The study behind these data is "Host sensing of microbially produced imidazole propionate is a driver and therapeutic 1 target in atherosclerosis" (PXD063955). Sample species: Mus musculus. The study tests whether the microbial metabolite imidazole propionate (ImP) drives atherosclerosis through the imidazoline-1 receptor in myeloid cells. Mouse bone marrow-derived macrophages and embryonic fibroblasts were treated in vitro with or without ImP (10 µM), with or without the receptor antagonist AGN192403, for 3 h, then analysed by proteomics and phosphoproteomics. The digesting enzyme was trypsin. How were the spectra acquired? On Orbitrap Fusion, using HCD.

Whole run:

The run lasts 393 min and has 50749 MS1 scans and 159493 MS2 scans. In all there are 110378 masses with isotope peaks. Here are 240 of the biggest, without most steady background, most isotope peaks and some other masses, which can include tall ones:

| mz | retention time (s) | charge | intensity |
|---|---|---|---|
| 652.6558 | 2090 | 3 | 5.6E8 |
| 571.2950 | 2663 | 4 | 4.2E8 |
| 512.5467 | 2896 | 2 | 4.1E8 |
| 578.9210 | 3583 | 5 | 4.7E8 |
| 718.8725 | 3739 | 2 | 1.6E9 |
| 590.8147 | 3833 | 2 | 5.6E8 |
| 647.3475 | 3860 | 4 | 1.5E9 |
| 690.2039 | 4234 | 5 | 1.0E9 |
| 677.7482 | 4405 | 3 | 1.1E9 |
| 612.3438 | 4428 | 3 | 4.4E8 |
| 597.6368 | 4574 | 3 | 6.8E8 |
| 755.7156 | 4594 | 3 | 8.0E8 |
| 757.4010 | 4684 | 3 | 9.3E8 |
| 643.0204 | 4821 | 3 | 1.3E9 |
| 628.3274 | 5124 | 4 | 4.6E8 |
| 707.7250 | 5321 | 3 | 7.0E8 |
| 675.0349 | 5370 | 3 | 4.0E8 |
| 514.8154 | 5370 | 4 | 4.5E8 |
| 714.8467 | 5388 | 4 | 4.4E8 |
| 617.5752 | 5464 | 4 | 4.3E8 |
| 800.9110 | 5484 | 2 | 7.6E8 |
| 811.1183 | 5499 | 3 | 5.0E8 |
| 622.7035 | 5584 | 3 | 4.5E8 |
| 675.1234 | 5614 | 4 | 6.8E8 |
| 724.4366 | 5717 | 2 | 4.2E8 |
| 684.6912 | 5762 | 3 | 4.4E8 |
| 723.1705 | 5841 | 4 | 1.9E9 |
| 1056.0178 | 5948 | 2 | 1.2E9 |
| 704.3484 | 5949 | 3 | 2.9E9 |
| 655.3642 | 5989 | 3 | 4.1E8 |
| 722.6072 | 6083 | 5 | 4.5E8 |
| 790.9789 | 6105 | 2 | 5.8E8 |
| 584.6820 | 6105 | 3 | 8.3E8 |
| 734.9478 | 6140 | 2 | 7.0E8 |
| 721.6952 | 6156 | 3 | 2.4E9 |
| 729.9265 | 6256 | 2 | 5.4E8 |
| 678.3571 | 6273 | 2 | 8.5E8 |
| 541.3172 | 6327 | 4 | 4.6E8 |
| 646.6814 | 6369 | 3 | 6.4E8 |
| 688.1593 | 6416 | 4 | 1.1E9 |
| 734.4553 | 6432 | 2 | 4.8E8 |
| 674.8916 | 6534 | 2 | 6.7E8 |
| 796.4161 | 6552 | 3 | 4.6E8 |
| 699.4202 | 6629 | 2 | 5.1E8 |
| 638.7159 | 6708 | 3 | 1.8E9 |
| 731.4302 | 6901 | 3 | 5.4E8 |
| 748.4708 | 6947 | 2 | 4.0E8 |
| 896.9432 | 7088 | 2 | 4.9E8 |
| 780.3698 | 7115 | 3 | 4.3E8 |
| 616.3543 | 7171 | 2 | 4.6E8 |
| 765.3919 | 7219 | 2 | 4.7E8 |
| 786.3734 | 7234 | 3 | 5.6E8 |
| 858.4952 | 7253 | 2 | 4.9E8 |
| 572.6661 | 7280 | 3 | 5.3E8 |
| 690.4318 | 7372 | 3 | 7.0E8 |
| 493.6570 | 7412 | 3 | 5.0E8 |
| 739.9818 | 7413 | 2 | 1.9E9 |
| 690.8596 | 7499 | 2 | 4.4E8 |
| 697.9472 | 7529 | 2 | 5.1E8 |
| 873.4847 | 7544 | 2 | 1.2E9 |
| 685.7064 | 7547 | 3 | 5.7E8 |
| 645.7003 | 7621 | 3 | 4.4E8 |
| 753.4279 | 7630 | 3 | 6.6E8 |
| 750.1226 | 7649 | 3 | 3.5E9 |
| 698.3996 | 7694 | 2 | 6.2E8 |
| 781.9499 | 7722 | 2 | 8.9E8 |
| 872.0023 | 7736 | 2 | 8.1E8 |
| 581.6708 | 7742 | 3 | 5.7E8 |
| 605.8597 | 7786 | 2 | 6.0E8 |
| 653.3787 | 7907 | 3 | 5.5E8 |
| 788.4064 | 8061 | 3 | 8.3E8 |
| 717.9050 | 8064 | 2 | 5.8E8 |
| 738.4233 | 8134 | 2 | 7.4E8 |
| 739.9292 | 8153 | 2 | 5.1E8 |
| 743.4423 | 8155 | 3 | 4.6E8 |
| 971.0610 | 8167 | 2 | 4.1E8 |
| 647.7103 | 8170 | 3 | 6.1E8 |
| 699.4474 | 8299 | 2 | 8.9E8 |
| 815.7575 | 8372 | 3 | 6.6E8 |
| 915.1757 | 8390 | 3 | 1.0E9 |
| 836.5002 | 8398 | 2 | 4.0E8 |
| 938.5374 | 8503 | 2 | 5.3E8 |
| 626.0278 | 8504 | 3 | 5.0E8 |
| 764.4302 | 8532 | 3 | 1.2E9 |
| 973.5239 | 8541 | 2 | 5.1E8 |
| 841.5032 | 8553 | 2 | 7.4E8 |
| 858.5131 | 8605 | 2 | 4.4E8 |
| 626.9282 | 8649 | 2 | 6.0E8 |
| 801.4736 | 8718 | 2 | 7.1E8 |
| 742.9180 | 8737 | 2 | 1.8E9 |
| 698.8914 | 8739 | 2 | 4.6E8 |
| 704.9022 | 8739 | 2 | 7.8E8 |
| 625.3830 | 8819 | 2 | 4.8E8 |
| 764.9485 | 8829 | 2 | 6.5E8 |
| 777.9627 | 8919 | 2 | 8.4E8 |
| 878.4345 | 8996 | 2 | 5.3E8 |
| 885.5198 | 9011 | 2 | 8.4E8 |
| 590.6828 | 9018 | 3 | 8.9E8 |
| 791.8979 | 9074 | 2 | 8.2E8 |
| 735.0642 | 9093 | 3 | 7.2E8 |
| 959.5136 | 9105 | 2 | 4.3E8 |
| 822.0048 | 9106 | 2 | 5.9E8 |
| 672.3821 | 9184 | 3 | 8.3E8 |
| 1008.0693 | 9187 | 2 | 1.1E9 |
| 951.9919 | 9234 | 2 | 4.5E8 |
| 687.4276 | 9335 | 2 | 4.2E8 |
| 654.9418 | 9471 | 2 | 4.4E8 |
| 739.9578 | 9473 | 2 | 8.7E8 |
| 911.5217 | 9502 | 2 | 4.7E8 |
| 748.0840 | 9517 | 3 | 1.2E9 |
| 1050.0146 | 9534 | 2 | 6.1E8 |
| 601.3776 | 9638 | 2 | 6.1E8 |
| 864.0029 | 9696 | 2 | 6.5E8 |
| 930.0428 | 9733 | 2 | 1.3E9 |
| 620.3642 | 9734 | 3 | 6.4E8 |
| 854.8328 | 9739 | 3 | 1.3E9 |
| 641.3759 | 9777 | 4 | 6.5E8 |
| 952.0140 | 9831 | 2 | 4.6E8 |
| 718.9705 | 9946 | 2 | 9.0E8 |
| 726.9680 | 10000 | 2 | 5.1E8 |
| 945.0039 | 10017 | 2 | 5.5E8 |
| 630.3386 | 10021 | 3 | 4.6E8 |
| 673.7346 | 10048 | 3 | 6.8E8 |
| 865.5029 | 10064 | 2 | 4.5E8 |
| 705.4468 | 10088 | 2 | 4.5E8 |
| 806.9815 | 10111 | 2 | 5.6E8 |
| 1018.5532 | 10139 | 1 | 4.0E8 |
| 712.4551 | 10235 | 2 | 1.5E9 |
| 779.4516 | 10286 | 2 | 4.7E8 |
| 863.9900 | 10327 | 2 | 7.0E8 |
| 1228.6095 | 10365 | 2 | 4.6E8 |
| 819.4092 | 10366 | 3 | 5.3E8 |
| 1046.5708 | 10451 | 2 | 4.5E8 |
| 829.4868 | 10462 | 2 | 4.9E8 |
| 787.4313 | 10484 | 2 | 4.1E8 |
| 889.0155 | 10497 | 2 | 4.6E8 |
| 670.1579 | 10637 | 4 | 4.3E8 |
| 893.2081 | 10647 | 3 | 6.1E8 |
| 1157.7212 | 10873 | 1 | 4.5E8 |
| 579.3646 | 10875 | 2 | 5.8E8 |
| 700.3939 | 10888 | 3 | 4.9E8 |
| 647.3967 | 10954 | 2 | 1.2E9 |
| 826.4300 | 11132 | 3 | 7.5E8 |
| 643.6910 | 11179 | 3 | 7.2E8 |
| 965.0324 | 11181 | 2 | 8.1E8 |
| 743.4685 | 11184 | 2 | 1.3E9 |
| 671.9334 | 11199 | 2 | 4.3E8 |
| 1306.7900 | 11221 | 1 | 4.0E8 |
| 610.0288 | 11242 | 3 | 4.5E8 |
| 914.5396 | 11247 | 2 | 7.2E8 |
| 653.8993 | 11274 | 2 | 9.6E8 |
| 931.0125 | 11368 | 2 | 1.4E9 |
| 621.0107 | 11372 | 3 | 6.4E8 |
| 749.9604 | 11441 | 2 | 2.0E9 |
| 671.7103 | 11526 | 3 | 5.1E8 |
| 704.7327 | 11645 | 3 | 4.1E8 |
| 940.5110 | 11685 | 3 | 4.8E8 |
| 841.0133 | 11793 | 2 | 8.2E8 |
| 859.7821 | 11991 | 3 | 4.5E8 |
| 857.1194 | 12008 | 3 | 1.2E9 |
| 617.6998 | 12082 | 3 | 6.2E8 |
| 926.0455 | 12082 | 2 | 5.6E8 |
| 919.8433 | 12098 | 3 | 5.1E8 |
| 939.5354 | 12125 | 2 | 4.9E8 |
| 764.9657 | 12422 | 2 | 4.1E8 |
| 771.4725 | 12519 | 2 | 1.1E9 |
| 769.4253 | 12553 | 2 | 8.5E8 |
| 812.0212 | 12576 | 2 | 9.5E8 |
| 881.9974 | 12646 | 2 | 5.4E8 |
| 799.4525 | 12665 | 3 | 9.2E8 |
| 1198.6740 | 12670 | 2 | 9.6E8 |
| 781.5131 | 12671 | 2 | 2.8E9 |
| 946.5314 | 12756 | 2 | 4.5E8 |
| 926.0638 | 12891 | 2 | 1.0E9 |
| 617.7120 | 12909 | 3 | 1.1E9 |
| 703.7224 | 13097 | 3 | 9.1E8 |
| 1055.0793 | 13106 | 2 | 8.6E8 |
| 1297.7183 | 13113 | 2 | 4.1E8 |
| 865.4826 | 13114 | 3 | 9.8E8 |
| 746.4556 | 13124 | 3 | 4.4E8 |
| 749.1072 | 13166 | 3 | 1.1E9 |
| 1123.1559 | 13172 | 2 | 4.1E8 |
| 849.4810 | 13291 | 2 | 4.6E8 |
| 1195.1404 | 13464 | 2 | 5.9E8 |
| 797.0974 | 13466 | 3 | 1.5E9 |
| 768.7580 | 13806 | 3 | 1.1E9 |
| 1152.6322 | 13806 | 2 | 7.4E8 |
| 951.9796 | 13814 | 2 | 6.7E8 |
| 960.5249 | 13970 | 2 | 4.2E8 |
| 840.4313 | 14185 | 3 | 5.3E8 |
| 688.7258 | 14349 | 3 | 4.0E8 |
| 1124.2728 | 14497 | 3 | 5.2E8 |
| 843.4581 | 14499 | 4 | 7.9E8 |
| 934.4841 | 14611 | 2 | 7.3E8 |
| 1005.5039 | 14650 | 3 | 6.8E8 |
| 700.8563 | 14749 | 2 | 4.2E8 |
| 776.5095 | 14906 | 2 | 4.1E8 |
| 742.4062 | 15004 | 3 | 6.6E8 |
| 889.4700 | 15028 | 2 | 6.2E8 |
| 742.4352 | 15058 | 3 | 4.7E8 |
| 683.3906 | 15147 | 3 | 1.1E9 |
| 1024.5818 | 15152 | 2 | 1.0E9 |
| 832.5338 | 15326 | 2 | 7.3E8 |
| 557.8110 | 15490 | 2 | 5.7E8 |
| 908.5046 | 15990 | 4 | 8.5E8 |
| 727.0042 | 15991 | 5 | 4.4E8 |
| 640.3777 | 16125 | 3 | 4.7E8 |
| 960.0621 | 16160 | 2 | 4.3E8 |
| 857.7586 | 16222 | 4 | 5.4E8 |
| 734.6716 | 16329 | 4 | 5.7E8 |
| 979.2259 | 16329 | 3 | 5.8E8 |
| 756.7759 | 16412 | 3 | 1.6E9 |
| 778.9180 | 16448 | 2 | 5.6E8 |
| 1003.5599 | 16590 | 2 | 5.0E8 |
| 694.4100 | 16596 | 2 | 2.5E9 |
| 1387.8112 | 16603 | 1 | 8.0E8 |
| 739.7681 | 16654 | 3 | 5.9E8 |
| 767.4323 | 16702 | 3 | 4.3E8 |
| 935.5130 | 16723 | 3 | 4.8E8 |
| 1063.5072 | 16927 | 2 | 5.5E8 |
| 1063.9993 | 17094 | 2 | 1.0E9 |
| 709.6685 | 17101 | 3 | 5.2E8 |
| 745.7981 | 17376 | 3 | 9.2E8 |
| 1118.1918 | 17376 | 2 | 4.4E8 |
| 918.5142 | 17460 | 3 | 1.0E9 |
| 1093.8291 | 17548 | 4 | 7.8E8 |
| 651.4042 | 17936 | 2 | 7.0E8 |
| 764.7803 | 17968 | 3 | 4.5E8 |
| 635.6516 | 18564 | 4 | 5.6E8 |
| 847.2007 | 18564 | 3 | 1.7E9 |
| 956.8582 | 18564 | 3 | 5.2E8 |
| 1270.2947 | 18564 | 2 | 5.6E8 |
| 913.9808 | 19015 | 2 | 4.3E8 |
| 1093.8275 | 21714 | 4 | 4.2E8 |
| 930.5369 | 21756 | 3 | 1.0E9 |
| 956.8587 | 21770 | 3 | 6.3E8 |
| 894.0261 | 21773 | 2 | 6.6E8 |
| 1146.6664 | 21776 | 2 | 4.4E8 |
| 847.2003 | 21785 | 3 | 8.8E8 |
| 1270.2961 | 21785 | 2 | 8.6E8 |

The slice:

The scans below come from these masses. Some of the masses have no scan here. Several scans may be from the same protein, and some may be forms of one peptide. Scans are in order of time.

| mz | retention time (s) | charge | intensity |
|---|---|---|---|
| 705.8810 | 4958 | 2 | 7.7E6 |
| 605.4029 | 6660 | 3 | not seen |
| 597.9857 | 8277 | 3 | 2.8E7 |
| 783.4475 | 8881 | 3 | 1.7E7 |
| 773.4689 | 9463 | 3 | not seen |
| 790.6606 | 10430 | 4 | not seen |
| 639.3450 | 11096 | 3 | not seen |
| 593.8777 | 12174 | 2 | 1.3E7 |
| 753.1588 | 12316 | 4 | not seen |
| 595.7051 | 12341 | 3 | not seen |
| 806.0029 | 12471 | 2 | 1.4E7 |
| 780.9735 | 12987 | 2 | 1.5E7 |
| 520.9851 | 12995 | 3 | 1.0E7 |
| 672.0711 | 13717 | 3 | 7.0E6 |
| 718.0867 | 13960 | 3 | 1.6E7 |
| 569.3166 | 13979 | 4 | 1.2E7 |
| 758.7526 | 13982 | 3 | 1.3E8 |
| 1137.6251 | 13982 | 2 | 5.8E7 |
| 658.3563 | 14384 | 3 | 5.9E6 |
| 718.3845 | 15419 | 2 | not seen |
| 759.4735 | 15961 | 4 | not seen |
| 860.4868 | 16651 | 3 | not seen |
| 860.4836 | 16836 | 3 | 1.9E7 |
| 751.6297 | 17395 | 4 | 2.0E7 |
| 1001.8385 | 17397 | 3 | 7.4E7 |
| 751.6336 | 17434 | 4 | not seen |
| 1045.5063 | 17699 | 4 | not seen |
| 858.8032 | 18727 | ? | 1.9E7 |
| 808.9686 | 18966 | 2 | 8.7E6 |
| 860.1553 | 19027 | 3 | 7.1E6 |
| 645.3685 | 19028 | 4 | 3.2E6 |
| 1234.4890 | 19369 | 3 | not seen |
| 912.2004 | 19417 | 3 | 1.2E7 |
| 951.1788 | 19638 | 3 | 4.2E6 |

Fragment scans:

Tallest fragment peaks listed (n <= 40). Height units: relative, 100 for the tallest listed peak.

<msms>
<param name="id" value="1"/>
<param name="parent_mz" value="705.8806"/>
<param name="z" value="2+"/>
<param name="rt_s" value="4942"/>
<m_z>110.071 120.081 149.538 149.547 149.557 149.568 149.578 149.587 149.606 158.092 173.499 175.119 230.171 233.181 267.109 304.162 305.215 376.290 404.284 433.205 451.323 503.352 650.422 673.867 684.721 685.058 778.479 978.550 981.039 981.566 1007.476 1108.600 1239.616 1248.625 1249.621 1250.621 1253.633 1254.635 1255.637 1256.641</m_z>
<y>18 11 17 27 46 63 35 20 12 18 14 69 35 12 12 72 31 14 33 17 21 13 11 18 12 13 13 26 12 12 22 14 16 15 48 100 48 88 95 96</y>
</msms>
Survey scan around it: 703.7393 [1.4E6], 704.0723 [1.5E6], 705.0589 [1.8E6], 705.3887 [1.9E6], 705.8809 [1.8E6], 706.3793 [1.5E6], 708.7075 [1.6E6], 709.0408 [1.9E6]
Best hit: [+304.2071]-VVFQAEEER 99%
Identified fragments:
120.081,immonium F
158.092,y1-NH3
175.119,y1
304.162,y2
305.215,cleaved tag
376.290,a1
404.284,b1
433.205,y3
503.352,b2
650.422,b3
778.479,b4
978.550,b6
1007.476,y8

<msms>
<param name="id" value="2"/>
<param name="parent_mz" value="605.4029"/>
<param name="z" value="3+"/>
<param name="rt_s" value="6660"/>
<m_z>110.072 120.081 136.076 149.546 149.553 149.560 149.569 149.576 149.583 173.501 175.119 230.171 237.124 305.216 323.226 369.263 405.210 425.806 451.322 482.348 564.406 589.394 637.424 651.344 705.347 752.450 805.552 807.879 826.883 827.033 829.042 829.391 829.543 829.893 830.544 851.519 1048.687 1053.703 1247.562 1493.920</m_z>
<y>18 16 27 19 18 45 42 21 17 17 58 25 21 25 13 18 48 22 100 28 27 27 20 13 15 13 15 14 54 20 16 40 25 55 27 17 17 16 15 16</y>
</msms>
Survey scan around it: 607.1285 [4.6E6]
Best hit: [+304.2071]-K[+304.2071]LIVDSVK[+304.2071] 99%
Identified fragments:
305.216,cleaved tag
369.263,b1++
425.806,b2++
451.322,y1
482.348,b3++
589.394,b5++
637.424,y3
752.450,y4
851.519,y5

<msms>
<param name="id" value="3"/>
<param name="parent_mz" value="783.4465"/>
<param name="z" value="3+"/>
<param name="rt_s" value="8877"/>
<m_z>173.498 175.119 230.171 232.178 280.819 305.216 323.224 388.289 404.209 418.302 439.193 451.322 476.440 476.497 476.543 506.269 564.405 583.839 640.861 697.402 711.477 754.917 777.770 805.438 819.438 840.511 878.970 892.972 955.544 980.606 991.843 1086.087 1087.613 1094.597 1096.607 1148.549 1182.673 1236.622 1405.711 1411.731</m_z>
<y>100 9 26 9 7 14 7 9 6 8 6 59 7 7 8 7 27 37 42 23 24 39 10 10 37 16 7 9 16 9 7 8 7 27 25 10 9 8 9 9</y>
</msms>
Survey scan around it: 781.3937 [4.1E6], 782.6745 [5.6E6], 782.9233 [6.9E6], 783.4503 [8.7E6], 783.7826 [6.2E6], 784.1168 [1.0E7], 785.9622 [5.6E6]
Best hit: [+304.2071]-K[+304.2071]GGEADNLDEFLK[+304.2071] 99%
Identified fragments:
305.216,cleaved tag
451.322,y1
564.405,y2
583.839,b6++
640.861,b7++
697.402,b8++
711.477,y3
754.917,b9++
777.770,prec-NH3+++
819.438,b10++
840.511,y4
892.972,b11++
955.544,y5
980.606,b4
1182.673,y7

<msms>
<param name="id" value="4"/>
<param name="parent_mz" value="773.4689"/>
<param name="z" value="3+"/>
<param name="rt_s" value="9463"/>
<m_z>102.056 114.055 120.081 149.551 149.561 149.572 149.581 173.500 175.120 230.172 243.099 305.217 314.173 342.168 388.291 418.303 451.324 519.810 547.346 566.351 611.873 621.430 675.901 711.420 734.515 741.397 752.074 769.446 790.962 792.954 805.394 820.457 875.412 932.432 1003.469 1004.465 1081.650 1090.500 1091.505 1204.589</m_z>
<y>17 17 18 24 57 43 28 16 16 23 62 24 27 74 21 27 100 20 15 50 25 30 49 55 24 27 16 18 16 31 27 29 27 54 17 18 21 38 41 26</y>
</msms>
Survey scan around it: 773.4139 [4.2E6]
Best hit: [+304.2071]-DK[+304.2071]GEIAQAYIGLK[+304.2071] 99%
Identified fragments:
102.056,immonium E
305.217,cleaved tag
314.173,int. EIA
451.324,y1
519.810,b4++
611.873,b6++
621.430,y3
675.901,b7++
711.420,b8++
734.515,y4
792.954,b9++

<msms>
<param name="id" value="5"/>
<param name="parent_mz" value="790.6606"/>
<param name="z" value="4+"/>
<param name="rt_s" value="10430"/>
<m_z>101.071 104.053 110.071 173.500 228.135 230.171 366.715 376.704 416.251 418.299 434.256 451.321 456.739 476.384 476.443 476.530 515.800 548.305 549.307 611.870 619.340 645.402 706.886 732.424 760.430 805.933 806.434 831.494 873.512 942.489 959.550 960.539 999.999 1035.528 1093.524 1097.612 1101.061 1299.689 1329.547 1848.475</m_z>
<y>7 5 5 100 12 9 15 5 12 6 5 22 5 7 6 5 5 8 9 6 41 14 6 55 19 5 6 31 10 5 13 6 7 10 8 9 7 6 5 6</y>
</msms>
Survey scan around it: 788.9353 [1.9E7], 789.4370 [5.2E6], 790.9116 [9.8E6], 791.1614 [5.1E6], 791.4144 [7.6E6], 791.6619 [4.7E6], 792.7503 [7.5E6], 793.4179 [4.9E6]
Best hit: no reliable match

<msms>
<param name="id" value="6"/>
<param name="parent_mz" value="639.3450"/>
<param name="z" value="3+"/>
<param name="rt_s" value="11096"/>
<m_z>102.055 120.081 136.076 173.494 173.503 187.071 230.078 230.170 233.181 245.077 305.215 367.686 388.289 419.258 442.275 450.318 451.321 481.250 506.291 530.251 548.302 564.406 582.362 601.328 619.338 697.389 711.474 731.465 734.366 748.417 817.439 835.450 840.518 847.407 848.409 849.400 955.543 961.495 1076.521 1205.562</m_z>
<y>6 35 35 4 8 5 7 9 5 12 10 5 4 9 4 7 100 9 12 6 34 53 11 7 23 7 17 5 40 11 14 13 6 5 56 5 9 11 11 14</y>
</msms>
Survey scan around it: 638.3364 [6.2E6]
Relative to scan 3, the neutral mass is about 432.30 Da lighter. Recurring here: scan 3's y1, y2, y3, y4 and y5. Shifted by that mass: that scan's b4 to 548.302 (b3 here).
Best hit: [+304.2071]-GGEADNLDEFLK[+304.2071] 99%
Identified fragments:
102.055,immonium E
120.081,immonium F
187.071,int. GE
230.078,int. DN
245.077,int. DE
305.215,cleaved tag
419.258,b2
451.321,y1
548.302,b3
564.406,y2
601.328,b4-H2O
619.338,b4
711.474,y3
734.366,b5
840.518,y4
848.409,b6
955.543,y5
961.495,b7
1076.521,b8
1205.562,b9

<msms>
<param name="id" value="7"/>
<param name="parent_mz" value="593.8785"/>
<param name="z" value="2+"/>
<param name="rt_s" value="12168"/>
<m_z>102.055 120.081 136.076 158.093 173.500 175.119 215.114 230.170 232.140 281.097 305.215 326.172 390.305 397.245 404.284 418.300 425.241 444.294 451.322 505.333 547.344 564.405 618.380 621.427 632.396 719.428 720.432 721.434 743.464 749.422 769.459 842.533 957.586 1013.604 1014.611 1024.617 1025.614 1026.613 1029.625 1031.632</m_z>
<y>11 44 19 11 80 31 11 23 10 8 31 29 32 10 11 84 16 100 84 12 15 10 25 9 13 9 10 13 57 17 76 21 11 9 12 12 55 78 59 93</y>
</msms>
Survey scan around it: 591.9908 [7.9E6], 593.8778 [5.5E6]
Best hit: [+304.2071]-LPLDVLGR 90% or [+304.2071]-LPLDVIGR 10%
Identified fragments under the best match:
158.093,y1-NH3
175.119,y1
215.114,y2-NH3
232.140,y2
305.215,cleaved tag
326.172,int. PLD
390.305,a1
418.300,b1
425.241,int. PLDV
444.294,y4
743.464,b4
769.459,y7
842.533,b5

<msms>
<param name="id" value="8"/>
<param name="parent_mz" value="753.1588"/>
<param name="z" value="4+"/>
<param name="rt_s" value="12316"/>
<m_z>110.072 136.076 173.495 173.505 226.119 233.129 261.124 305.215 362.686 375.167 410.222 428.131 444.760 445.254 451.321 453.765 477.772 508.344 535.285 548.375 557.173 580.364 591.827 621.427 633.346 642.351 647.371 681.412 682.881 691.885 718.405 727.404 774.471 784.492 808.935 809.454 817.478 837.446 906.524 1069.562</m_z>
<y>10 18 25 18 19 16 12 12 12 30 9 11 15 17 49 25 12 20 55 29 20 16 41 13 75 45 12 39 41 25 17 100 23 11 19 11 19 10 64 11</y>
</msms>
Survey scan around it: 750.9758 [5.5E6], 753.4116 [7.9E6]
Best hit: [+304.2071]-NLDAVHDITVAYPYNIPQTEK[+304.2071] 99%
Identified fragments:
110.072,immonium H
136.076,immonium Y
226.119,int. PQ
233.129,int. YP-CO
261.124,int. YP
305.215,cleaved tag
375.167,int. PYN
444.760,y5-H2O++
445.254,y5-NH3++
451.321,y1
453.765,y5++
477.772,b6++
535.285,b7++
580.364,y2
591.827,b8++
633.346,b9-H2O++
642.351,b9++
647.371,b3
681.412,y3
682.881,b10-H2O++
691.885,b10++
718.405,b4
727.404,b11++
808.935,b12++
817.478,b5
906.524,y5
1069.562,b7

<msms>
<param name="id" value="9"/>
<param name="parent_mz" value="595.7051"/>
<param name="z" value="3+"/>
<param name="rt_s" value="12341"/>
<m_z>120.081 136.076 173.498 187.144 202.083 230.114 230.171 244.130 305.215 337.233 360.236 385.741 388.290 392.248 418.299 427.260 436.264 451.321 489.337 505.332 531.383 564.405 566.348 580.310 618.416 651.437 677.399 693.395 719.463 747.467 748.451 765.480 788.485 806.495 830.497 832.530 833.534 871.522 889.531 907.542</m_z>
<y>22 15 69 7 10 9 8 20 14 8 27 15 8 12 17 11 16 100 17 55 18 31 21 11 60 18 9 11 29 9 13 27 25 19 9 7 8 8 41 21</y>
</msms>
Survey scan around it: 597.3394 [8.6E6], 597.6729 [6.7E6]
Best hit: [+304.2071]-SLLTSTINSIK[+304.2071] 99%
Identified fragments:
202.083,int. NS
305.215,cleaved tag
392.248,b1
451.321,y1
505.332,b2
564.405,y2
618.416,b3
651.437,y3
719.463,b4
747.467,y4-H2O
748.451,y4-NH3
765.480,y4
788.485,b5-H2O
806.495,b5
889.531,b6-H2O
907.542,b6

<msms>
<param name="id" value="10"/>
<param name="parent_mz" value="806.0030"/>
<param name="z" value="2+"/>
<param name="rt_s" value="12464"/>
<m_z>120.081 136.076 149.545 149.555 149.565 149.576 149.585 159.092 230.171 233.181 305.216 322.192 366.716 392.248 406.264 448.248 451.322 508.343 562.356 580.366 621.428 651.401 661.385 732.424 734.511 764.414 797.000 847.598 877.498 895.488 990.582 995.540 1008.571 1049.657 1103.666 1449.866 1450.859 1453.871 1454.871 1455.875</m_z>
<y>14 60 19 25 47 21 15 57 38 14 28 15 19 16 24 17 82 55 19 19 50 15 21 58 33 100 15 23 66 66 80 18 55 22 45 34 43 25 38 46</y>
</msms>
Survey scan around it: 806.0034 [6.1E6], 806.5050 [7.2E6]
Best hit: [+304.2071]-SGLSDIILGK[+304.2071] 99%
Identified fragments:
305.216,cleaved tag
392.248,b1
451.322,y1
508.343,y2
562.356,b3
621.428,y3
734.511,y4
764.414,b5
797.000,prec-H2O++
847.598,y5
877.498,b6
990.582,b7
1049.657,y7
1103.666,b8

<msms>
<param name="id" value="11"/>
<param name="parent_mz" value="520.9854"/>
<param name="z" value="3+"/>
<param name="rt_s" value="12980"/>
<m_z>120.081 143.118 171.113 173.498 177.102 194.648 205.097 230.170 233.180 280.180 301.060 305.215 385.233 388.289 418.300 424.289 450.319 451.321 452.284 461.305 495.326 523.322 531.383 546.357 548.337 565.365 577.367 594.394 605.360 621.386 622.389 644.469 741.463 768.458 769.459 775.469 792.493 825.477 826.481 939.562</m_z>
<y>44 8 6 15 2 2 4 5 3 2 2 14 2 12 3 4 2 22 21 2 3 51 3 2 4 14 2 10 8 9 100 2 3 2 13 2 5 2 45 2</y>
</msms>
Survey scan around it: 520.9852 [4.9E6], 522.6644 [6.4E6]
Best hit: [+304.2071]-FAVFGLGNK[+304.2071] 99%
Identified fragments:
120.081,immonium F
143.118,int. AV-CO
171.113,int. AV
177.102,int. FG-CO
205.097,int. FG
305.215,cleaved tag
424.289,a1
451.321,y1
452.284,b1
495.326,a2
523.322,b2
548.337,y2-NH3
565.365,y2
594.394,a3
605.360,y3-NH3
622.389,b3
741.463,a4
769.459,b4
775.469,y5-NH3
792.493,y5
826.481,b5
939.562,b6

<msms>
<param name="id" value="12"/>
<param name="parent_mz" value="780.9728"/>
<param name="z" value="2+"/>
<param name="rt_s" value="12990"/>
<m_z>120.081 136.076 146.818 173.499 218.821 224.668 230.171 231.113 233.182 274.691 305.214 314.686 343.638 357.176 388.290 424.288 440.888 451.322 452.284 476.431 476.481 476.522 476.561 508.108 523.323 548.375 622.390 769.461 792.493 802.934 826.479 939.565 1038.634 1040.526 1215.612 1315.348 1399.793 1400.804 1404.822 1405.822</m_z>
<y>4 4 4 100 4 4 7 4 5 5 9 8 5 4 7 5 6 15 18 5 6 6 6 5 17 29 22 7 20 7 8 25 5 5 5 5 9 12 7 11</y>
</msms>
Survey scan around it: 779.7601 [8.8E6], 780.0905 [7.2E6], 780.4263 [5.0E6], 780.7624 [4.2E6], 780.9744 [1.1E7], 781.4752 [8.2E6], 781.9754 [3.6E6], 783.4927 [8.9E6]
The same neutral mass as scan 11, in a different charge state and at about the same time. Recurring here: that scan's b1, b2, b3, b4, b5, b6, y1 and y5.
Best hit: [+304.2071]-FAVFGLGNK[+304.2071] 99%
Identified fragments:
120.081,immonium F
305.214,cleaved tag
424.288,a1
451.322,y1
452.284,b1
523.323,b2
622.390,b3
769.461,b4
792.493,y5
826.479,b5
939.565,b6
1038.634,y7

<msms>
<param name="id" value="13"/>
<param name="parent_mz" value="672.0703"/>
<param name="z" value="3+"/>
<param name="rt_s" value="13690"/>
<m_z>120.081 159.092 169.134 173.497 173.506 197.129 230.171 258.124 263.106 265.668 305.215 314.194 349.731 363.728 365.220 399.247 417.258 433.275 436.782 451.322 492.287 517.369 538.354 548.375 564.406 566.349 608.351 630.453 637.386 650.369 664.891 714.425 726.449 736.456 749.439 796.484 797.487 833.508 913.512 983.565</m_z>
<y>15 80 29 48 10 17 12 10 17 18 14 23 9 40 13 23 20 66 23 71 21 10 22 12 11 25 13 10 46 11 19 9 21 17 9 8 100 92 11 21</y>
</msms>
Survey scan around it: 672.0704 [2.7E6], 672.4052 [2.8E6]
Best hit: [+304.2071]-QPPVAWVVPVADK[+304.2071] 99%
Identified fragments:
159.092,immonium W
169.134,int. PV-CO
197.129,int. PV
258.124,int. AW
305.215,cleaved tag
365.220,int. PPVA
417.258,y5++
433.275,b1
451.322,y1
566.349,y2
637.386,y3
650.369,int. PPVAWV
726.449,b4
736.456,y4
797.487,b5
833.508,y5
983.565,b6

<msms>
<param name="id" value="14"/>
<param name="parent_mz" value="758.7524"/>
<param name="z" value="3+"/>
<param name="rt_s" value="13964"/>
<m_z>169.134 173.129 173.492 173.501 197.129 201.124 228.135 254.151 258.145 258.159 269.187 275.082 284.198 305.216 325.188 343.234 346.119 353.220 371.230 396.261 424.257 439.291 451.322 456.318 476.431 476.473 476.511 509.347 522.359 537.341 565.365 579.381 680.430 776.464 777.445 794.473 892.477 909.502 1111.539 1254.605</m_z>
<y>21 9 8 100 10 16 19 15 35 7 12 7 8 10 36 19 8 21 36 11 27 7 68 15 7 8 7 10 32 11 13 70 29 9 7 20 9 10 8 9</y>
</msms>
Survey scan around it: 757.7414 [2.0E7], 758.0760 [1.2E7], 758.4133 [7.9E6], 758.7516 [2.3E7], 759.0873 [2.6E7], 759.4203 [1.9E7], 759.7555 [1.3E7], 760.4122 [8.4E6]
Best hit: ISLGLPVGAVINC[+57.0215]ADNTGAK[+304.2071] 90%
Identified fragments:
169.134,int. PV-CO
173.129,a2
197.129,int. PV
201.124,b2
228.135,int. IN
254.151,int. PVG
258.145,int. SLG
275.082,int. NC[+57.0215]
284.198,int. LGL
305.216,cleaved tag
325.188,int. PVGA
343.234,a4
346.119,int. NC[+57.0215]A
353.220,b4-H2O
371.230,b4
424.257,int. PVGAV
451.322,y1
522.359,y2
537.341,int. PVGAVI
579.381,y3
680.430,b7
776.464,y5-H2O
777.445,y5-NH3
794.473,y5
892.477,y6-NH3
909.502,y6
1254.605,y9

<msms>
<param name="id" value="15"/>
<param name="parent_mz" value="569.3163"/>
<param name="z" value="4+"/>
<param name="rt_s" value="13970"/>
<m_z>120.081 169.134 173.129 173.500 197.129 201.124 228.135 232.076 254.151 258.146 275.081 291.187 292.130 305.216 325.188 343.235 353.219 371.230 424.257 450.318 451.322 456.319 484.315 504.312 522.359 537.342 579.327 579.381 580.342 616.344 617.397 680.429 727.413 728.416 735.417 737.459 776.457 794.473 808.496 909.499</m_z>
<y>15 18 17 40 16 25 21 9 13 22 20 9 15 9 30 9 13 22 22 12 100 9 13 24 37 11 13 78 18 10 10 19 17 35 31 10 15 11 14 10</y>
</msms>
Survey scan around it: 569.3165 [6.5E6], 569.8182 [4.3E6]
Same neutral mass as scan 14, at another charge and at about the same time. Shared peaks include that scan's b2, b4, y1, y2, y3, y5 and y6.
Best hit: ISLGLPVGAVINC[+57.0215]ADNTGAK[+304.2071] 99%
Identified fragments:
169.134,int. PV-CO
173.129,a2
197.129,int. PV
201.124,b2
228.135,int. IN
232.076,int. C[+57.0215]A
254.151,int. PVG
258.146,int. SLG
275.081,int. NC[+57.0215]
305.216,cleaved tag
325.188,int. PVGA
343.235,a4
353.219,b4-H2O
371.230,b4
424.257,int. PVGAV
451.322,y1
456.319,a5
484.315,b5
522.359,y2
537.342,int. PVGAVI
579.381,y3
737.459,b8
776.457,y5-H2O
794.473,y5
808.496,b9
909.499,y6

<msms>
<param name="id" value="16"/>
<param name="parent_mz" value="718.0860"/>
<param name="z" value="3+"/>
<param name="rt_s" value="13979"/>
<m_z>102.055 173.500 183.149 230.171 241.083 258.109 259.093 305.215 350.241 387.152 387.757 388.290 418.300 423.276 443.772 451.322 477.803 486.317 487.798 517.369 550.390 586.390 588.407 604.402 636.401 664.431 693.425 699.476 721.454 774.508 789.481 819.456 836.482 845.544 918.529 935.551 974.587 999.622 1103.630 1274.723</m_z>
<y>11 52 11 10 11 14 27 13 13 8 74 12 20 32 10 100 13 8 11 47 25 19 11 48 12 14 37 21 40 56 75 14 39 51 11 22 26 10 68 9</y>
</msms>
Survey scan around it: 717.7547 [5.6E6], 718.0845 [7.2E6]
Best hit: [+304.2071]-VLASNPIMESIGNAK[+304.2071] 90%
Identified fragments:
102.055,immonium E
305.215,cleaved tag
451.322,y1
517.369,b2
588.407,b3
636.401,y3
693.425,y4
789.481,b5
999.622,b7

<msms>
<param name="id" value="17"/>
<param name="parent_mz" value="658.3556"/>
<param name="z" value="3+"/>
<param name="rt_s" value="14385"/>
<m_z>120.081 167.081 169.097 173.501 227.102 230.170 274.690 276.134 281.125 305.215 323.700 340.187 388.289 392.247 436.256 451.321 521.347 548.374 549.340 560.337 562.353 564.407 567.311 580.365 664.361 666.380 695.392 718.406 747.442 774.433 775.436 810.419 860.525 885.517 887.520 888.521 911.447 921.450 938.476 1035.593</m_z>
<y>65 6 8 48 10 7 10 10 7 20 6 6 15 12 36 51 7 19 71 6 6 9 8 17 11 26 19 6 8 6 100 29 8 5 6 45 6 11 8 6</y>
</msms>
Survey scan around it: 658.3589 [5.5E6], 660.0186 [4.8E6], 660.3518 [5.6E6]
Best hit: [+304.2071]-MLPELFQDDEK[+304.2071] 99%
Identified fragments:
120.081,immonium F
227.102,int. PE
276.134,int. FQ
305.215,cleaved tag
340.187,int. LPE
436.256,b1
451.321,y1
521.347,a2
549.340,b2
562.353,y2-H2O
580.365,y2
695.392,y3
747.442,a4
775.436,b4
810.419,y4
860.525,a5
888.521,b5
921.450,y5-NH3
938.476,y5
1035.593,b6

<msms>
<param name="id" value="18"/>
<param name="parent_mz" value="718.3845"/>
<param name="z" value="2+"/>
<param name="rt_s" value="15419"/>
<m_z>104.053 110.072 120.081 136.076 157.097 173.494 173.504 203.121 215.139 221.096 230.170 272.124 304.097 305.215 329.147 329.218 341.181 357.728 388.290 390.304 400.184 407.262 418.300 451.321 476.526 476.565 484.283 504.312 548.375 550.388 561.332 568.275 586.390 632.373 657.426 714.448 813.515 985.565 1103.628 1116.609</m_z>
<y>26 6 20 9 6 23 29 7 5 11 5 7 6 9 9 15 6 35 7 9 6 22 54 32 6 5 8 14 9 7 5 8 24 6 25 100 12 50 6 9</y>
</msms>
Best hit: [+304.2071]-LPAAGVGDMVMA 99%
Identified fragments:
104.053,immonium M
157.097,int. GV
221.096,y2
272.124,int. VGD
304.097,int. GDM
305.215,cleaved tag
329.147,int. GVGD
390.304,a1
418.300,b1
586.390,b3
657.426,b4
714.448,b5
813.515,b6
985.565,b8
1116.609,b9

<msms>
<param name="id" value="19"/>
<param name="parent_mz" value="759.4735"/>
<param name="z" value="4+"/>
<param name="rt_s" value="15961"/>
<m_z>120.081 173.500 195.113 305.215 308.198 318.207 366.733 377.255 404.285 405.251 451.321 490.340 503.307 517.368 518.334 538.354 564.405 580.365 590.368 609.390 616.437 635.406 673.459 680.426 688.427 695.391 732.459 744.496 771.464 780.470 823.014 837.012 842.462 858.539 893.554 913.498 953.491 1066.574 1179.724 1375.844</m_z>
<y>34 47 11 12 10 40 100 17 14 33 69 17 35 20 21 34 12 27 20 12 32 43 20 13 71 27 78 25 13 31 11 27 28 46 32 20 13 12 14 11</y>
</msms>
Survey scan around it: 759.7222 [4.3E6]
Best hit: [+304.2071]-ALEK[+304.2071]EPVPSILPPPLIPPSK[+304.2071] 90%
Identified fragments:
195.113,int. PP
305.215,cleaved tag
308.198,int. LPP
318.207,y3++
366.733,y4++
405.251,int. LPPP
451.321,y1
518.334,int. PPPLI
538.354,y2
590.368,b5++
635.406,y3
688.427,b7++
732.459,y4
771.464,b9-H2O++
780.470,b9++
837.012,b10++
893.554,b11++
1179.724,b5
1375.844,b7
Likely interfering peptide: [+304.2071]-VLVGANFEEVAFDEK[+304.2071]/3 at m/z 759.09, with b2 517.368, y2 580.365, b3 616.437, b4 673.459, y3 695.391, b5 744.496, y4 842.462, b6 858.539, y5 913.498

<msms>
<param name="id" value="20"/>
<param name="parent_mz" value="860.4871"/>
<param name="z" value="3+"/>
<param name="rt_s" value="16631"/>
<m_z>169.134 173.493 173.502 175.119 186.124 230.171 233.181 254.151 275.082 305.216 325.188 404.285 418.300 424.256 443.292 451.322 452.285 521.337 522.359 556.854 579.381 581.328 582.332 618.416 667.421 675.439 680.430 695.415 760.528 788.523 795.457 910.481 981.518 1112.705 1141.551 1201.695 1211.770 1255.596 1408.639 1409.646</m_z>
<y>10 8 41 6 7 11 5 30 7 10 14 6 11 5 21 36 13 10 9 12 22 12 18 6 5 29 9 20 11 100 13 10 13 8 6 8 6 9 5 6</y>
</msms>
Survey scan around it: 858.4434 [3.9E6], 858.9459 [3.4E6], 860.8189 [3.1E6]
Compared with scan 15, this peptide measures about 305.20 Da heavier. Recurring here: that scan's y1, y2 and y3.
Best hit: [+304.2071]-ISLGLPVGAVINC[+57.0215]ADN[+0.9840]TGAK[+304.2071] 99%
Identified fragments:
254.151,int. PVG
275.082,int. NC[+57.0215]
305.216,cleaved tag
325.188,int. PVGA
418.300,b1
424.256,int. PVGAV
451.322,y1
522.359,y2
579.381,y3
618.416,b3
675.439,b4
680.430,y4
760.528,a5
788.523,b5
795.457,y5
910.481,y6
981.518,y7
1112.705,b9
1141.551,y8
1211.770,b10
1255.596,y9

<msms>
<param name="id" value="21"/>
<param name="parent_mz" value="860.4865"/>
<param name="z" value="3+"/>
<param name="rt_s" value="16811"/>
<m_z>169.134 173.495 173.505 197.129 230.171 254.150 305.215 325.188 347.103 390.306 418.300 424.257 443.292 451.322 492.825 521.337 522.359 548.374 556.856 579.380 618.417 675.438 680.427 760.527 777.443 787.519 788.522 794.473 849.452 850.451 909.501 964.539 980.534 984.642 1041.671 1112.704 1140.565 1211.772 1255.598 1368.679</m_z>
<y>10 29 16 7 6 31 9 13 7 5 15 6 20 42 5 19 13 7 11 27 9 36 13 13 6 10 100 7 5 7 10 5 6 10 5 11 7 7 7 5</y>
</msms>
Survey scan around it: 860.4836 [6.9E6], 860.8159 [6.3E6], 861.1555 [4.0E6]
The same precursor as scan 20, but 3 min later. A modification may sit on another residue here, which would move the fragments between the two sites. The peaks in common include scan 20's b5, b9, b10, y1, y2, y3, y4 and y9.
Best hit: [+304.2071]-ISLGLPVGAVIN[+0.9840]C[+57.0215]ADNTGAK[+304.2071] 95%
Identified fragments:
169.134,int. PV-CO
197.129,int. PV
254.150,int. PVG
305.215,cleaved tag
325.188,int. PVGA
347.103,int. N[+0.9840]C[+57.0215]A
390.306,a1
418.300,b1
424.257,int. PVGAV
451.322,y1
522.359,y2
579.380,y3
618.417,b3
675.438,b4
680.427,y4
760.527,a5
777.443,y5-NH3
788.522,b5
794.473,y5
909.501,y6
980.534,y7
984.642,b7
1041.671,b8
1112.704,b9
1140.565,y8
1211.772,b10
1255.598,y9
1368.679,y10

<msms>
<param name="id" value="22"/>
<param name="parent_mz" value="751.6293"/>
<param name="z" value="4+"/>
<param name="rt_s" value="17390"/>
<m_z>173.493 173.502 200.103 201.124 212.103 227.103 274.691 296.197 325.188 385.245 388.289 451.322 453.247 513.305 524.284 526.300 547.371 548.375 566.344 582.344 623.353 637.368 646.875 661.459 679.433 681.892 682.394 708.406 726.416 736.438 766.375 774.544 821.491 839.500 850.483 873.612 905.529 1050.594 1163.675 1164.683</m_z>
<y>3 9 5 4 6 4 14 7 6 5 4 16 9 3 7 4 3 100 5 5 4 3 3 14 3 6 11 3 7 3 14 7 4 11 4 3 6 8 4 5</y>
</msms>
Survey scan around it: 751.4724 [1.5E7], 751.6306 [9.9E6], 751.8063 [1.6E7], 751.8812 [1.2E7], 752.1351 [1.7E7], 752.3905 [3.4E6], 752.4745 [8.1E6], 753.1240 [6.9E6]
Best hit: [+304.2071]-GMSADPEEYDLADLSSLPEIDK[+304.2071] 60% or none of these 40%
Identified fragments:
451.322,y1
566.344,y2
679.433,y3
766.375,b5
905.529,y5

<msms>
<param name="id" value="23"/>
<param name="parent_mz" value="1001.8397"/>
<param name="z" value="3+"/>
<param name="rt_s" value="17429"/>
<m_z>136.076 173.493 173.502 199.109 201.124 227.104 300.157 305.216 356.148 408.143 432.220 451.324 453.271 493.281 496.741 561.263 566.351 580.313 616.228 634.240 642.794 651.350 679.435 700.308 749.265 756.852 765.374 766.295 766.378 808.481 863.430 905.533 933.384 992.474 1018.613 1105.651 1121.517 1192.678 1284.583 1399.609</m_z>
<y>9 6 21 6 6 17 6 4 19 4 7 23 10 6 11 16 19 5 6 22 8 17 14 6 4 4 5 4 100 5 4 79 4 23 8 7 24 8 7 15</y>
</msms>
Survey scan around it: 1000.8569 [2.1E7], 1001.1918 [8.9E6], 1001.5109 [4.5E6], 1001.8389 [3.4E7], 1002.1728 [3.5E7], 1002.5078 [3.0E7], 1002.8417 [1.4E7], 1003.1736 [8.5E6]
Best hit: [+304.2071]-GMSADPEEYDLADLSSLPEIDK[+304.2071] 99%
Identified fragments:
136.076,immonium Y
199.109,int. PE-CO
201.124,int. LS
227.104,int. PE
300.157,int. DLA
305.216,cleaved tag
356.148,int. PEE
408.143,int. EYD
451.324,y1
453.271,y5++
493.281,b2
566.351,y2
580.313,b3
634.240,int. PEEYD
651.350,b4
679.435,y3
766.378,b5
808.481,y4
863.430,b6
905.533,y5
992.474,b7
1018.613,y6
1105.651,y7
1121.517,b8
1192.678,y8
1284.583,b9
1399.609,b10

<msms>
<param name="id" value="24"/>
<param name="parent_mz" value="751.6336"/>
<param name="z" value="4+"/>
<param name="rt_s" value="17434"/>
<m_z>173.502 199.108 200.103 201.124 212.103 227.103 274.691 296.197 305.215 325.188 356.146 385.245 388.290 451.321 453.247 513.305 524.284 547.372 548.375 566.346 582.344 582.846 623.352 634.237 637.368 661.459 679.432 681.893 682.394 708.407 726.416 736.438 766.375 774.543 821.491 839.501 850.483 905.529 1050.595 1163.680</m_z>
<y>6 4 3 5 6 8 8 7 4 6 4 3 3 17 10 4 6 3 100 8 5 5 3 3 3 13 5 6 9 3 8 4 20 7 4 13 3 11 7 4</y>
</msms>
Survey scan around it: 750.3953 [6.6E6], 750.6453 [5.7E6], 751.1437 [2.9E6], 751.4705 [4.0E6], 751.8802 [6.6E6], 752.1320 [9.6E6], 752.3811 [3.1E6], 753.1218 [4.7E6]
Same neutral mass as scan 23, in a different charge state and at about the same time. Recurring here: scan 23's b5, y1, y2, y3 and y5.
Best hit: [+304.2071]-GMSADPEEYDLADLSSLPEIDK[+304.2071] 60% or none of these 40%
Identified fragments:
305.215,cleaved tag
451.321,y1
566.346,y2
679.432,y3
766.375,b5
905.529,y5

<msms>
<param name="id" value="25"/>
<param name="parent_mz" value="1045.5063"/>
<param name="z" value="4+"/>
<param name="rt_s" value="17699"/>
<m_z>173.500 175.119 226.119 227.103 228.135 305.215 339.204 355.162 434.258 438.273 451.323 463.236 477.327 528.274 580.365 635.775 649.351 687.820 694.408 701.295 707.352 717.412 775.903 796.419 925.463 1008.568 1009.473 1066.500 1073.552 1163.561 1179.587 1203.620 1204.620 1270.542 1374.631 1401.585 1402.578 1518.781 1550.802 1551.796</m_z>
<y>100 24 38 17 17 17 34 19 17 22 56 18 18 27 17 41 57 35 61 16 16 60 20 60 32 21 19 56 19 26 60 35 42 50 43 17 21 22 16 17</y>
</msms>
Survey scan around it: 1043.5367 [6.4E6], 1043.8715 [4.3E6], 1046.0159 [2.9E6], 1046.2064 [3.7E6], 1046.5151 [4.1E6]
Best hit: [+304.2071]-EGSAFEDDDMLVSTSASNLLLEPEQSTSNLNEK[+304.2071] 90%
Identified fragments:
305.215,cleaved tag
355.162,int. PEQ
434.258,b1
451.323,y1
580.365,y2
649.351,b4
694.408,y3
775.903,y11++
796.419,b5
925.463,b6
1008.568,y6
1270.542,b9
1401.585,b10
1402.578,b10 iso1
1550.802,y11
1551.796,y11 iso1

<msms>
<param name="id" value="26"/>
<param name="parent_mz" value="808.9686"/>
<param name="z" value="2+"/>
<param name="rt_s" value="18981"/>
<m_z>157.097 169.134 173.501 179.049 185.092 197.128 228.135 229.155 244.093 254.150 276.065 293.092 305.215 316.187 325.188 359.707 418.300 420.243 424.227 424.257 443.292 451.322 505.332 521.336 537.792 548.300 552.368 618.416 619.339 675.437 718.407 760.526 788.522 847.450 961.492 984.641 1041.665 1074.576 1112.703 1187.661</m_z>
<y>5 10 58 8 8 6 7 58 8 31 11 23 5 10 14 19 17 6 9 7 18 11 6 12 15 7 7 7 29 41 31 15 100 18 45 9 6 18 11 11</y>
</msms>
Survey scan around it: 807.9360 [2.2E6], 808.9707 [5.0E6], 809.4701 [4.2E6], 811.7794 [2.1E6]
Against scan 21, the neutral mass is about 962.52 Da lighter. Shared peaks include scan 21's b1, b3, b4, b5, b7, b8 and b9. Shifted by that mass: that scan's y9 to 293.092 (y2 here).
Best hit: [+304.2071]-ISLGLPVGAVINC[+57.0215] 99%
Identified fragments:
179.049,y1
228.135,int. VGA
254.150,int. PVG
276.065,y2-NH3
293.092,y2
305.215,cleaved tag
325.188,int. PVGA
418.300,b1
424.257,int. PVGAV
505.332,b2
618.416,b3
675.437,b4
760.526,a5
788.522,b5
984.641,b7
1041.665,b8
1112.703,b9

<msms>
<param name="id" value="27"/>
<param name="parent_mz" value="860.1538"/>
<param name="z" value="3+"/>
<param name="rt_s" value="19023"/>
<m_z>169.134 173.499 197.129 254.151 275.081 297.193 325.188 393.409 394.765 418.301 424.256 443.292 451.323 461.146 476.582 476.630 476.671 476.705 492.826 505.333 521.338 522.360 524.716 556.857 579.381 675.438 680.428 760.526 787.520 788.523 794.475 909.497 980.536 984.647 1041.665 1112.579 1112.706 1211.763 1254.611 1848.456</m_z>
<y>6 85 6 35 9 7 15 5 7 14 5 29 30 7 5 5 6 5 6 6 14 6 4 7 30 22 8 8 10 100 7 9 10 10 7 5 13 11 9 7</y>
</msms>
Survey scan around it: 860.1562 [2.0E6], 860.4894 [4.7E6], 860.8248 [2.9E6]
Compared with scan 15, this peptide measures about 304.20 Da heavier. The peaks in common include that scan's y1, y2, y3, y5 and y6. Moved by the same mass: that scan's b2 to 505.333, b4 to 675.438, b5 to 788.523, b8 to 1041.665, b9 to 1112.706.
Best hit: [+304.2071]-ISLGLPVGAVINC[+57.0215]ADNTGAK[+304.2071] 99%
Identified fragments:
169.134,int. PV-CO
197.129,int. PV
254.151,int. PVG
275.081,int. NC[+57.0215]
325.188,int. PVGA
418.301,b1
424.256,int. PVGAV
451.323,y1
461.146,int. NC[+57.0215]AD
505.333,b2
522.360,y2
579.381,y3
675.438,b4
680.428,y4
760.526,a5
788.523,b5
794.475,y5
909.497,y6
980.536,y7
984.647,b7
1041.665,b8
1112.706,b9
1211.763,b10
1254.611,y9

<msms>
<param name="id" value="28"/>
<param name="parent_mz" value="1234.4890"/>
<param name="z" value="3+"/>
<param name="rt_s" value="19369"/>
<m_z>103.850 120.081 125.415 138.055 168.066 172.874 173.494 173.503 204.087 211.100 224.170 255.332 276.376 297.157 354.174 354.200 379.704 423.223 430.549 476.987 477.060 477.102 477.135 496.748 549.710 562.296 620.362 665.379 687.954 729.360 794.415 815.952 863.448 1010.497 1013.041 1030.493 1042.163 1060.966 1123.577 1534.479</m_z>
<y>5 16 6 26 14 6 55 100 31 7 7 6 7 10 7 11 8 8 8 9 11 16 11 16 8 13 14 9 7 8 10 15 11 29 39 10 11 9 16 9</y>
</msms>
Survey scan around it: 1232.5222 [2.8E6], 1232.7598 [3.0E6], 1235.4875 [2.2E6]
Best hit: no peptide assigned

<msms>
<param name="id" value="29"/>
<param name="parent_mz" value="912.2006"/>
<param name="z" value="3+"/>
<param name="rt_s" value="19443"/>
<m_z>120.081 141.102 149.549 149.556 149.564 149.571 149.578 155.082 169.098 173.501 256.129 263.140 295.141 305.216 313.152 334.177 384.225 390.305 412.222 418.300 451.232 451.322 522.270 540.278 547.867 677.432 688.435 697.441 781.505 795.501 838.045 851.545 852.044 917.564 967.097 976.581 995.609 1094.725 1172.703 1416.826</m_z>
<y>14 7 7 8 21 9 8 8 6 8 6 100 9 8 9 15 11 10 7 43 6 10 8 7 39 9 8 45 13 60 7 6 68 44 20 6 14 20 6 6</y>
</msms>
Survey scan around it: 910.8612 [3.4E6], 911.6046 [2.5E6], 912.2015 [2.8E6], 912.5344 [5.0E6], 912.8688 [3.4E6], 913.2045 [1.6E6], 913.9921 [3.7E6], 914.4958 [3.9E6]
Best hit: [+304.2071]-LPFK[+304.2071]PTTPVIMVGPGTGVAPF 99%
Identified fragments:
120.081,immonium F
141.102,int. AP-CO
155.082,int. GP
169.098,int. AP
256.129,int. PGT
263.140,y2
305.216,cleaved tag
313.152,int. GPGT
334.177,y3
390.305,a1
412.222,int. PGTGV
418.300,b1
547.867,b4++
677.432,int. PFK[+304.2071]
688.435,b7-H2O++
697.441,b7++
795.501,b9++
852.044,b10++
917.564,b11++
967.097,b12++
976.581,int. PFK[+304.2071]PTT
995.609,b13++
1094.725,b4

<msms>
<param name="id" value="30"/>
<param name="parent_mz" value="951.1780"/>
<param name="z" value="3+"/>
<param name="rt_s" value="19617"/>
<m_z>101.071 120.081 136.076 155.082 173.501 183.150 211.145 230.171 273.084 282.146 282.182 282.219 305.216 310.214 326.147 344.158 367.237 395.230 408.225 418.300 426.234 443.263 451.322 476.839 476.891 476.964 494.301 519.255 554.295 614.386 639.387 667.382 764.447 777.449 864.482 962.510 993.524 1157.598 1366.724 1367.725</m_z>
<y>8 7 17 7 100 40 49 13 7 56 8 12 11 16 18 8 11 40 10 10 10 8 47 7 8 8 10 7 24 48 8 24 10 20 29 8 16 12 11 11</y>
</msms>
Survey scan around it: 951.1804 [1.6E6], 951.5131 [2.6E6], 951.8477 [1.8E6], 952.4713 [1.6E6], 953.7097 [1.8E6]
Best hit: [+42.0106]-AAPLVPLSQQIPGGNPLYESYYK[+304.2071] 90%
Identified fragments:
101.071,immonium Q
136.076,immonium Y
282.146,b3
282.182,int. APL
305.216,cleaved tag
310.214,int. PLV
326.147,int. PGGN
344.158,int. SQQ
367.237,a4
395.230,b4
426.234,int. PLSQ
451.322,y1
494.301,b5
554.295,int. PLSQQ
614.386,y2
667.382,int. PLSQQI
777.449,y3
864.482,y4
993.524,y5
1366.724,y8
1367.725,y8 iso1

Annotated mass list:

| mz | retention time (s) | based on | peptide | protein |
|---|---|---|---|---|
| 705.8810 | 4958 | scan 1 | [+304.2071]-VVFQAEEER | Myo5a |
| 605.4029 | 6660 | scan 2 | [+304.2071]-K[+304.2071]LIVDSVK[+304.2071] | Rad21 |
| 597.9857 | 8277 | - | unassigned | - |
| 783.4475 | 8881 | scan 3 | [+304.2071]-K[+304.2071]GGEADNLDEFLK[+304.2071] | Rad21 |
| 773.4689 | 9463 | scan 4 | [+304.2071]-DK[+304.2071]GEIAQAYIGLK[+304.2071] | Myo5a |
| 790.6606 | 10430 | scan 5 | unassigned | - |
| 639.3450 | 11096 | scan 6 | [+304.2071]-GGEADNLDEFLK[+304.2071] | Rad21 |
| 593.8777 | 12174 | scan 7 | [+304.2071]-LPLDVLGR | Eps15l1 (or a close relative) |
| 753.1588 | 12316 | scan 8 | [+304.2071]-NLDAVHDITVAYPYNIPQTEK[+304.2071] | Lclat1 |
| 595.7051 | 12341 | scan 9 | [+304.2071]-SLLTSTINSIK[+304.2071] | Myo5a |
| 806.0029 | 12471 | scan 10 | [+304.2071]-SGLSDIILGK[+304.2071] | Eps15l1 |
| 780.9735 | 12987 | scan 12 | [+304.2071]-FAVFGLGNK[+304.2071] | Por |
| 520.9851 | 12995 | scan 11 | [+304.2071]-FAVFGLGNK[+304.2071] | Por |
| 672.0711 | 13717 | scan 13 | [+304.2071]-QPPVAWVVPVADK[+304.2071] | Eps15l1 |
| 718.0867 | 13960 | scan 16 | [+304.2071]-VLASNPIMESIGNAK[+304.2071] | Myo5a |
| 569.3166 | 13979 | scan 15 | ISLGLPVGAVINC[+57.0215]ADNTGAK[+304.2071] | Rpl23 |
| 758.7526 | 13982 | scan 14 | ISLGLPVGAVINC[+57.0215]ADNTGAK[+304.2071] | Rpl23 |
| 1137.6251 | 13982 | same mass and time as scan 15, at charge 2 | ISLGLPVGAVINC[+57.0215]ADNTGAK[+304.2071] | Rpl23 |
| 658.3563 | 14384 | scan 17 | [+304.2071]-MLPELFQDDEK[+304.2071] | Myo5a |
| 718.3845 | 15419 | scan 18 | [+304.2071]-LPAAGVGDMVMA | Rpl23 |
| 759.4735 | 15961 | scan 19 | [+304.2071]-ALEK[+304.2071]EPVPSILPPPLIPPSK[+304.2071] | Eps15l1 |
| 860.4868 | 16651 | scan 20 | [+304.2071]-ISLGLPVGAVINC[+57.0215]ADN[+0.9840]TGAK[+304.2071] | Rpl23 |
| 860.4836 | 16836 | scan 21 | [+304.2071]-ISLGLPVGAVIN[+0.9840]C[+57.0215]ADNTGAK[+304.2071] | Rpl23 |
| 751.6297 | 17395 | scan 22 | [+304.2071]-GMSADPEEYDLADLSSLPEIDK[+304.2071] (uncertain) | Por, if the peptide is right |
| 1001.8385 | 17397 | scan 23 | [+304.2071]-GMSADPEEYDLADLSSLPEIDK[+304.2071] | Por |
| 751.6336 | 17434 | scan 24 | [+304.2071]-GMSADPEEYDLADLSSLPEIDK[+304.2071] (uncertain) | Por, if the peptide is right |
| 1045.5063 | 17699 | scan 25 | [+304.2071]-EGSAFEDDDMLVSTSASNLLLEPEQSTSNLNEK[+304.2071] | Rad21 |
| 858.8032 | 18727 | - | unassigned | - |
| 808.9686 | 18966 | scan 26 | [+304.2071]-ISLGLPVGAVINC[+57.0215] | Rpl23 |
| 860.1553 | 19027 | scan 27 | [+304.2071]-ISLGLPVGAVINC[+57.0215]ADNTGAK[+304.2071] | Rpl23 |
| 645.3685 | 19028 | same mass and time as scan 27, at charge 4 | [+304.2071]-ISLGLPVGAVINC[+57.0215]ADNTGAK[+304.2071] | Rpl23 |
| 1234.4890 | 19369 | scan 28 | unassigned | - |
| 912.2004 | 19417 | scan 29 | [+304.2071]-LPFK[+304.2071]PTTPVIMVGPGTGVAPF | Por |
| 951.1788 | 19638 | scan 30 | [+42.0106]-AAPLVPLSQQIPGGNPLYESYYK[+304.2071] | Eps15l1 |

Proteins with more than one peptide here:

- Scans 1, 4, 9, 16 and 17: 5 peptides of Unconventional myosin-Va (Myo5a, Q99104). These scans cover residues 196-210, 249-257, 587-597, 1304-1316 and 1529-1539 of its 1853 residues.
- Scans 2, 3, 6 and 25: 4 peptides of Double-strand-break repair protein rad21 homolog (Rad21, Q61550). These scans cover residues 173-205, 323-330 and 406-418 of its 635 residues.
- Scans 7, 10, 13, 19 and 30: 5 peptides of Epidermal growth factor receptor substrate 15-like 1 (Eps15l1, Q60902). These scans cover residues 2-24, 46-55, 159-166, 194-213 and 262-274 of its 907 residues. 1 of the peptides could also come from a close relative.
- Scans 11, 12, 23 and 29: 3 peptides of NADPH--cytochrome P450 reductase (Por, P37040). These scans cover residues 109-130, 168-176 and 520-540 of its 678 residues. Scans 22 and 24 may belong here too.
- Scans 14, 15, 18, 20, 21, 26 and 27: 3 peptides of Large ribosomal subunit protein uL14 (Rpl23, P62830). These scans cover residues 16-35 and 52-63 of its 140 residues.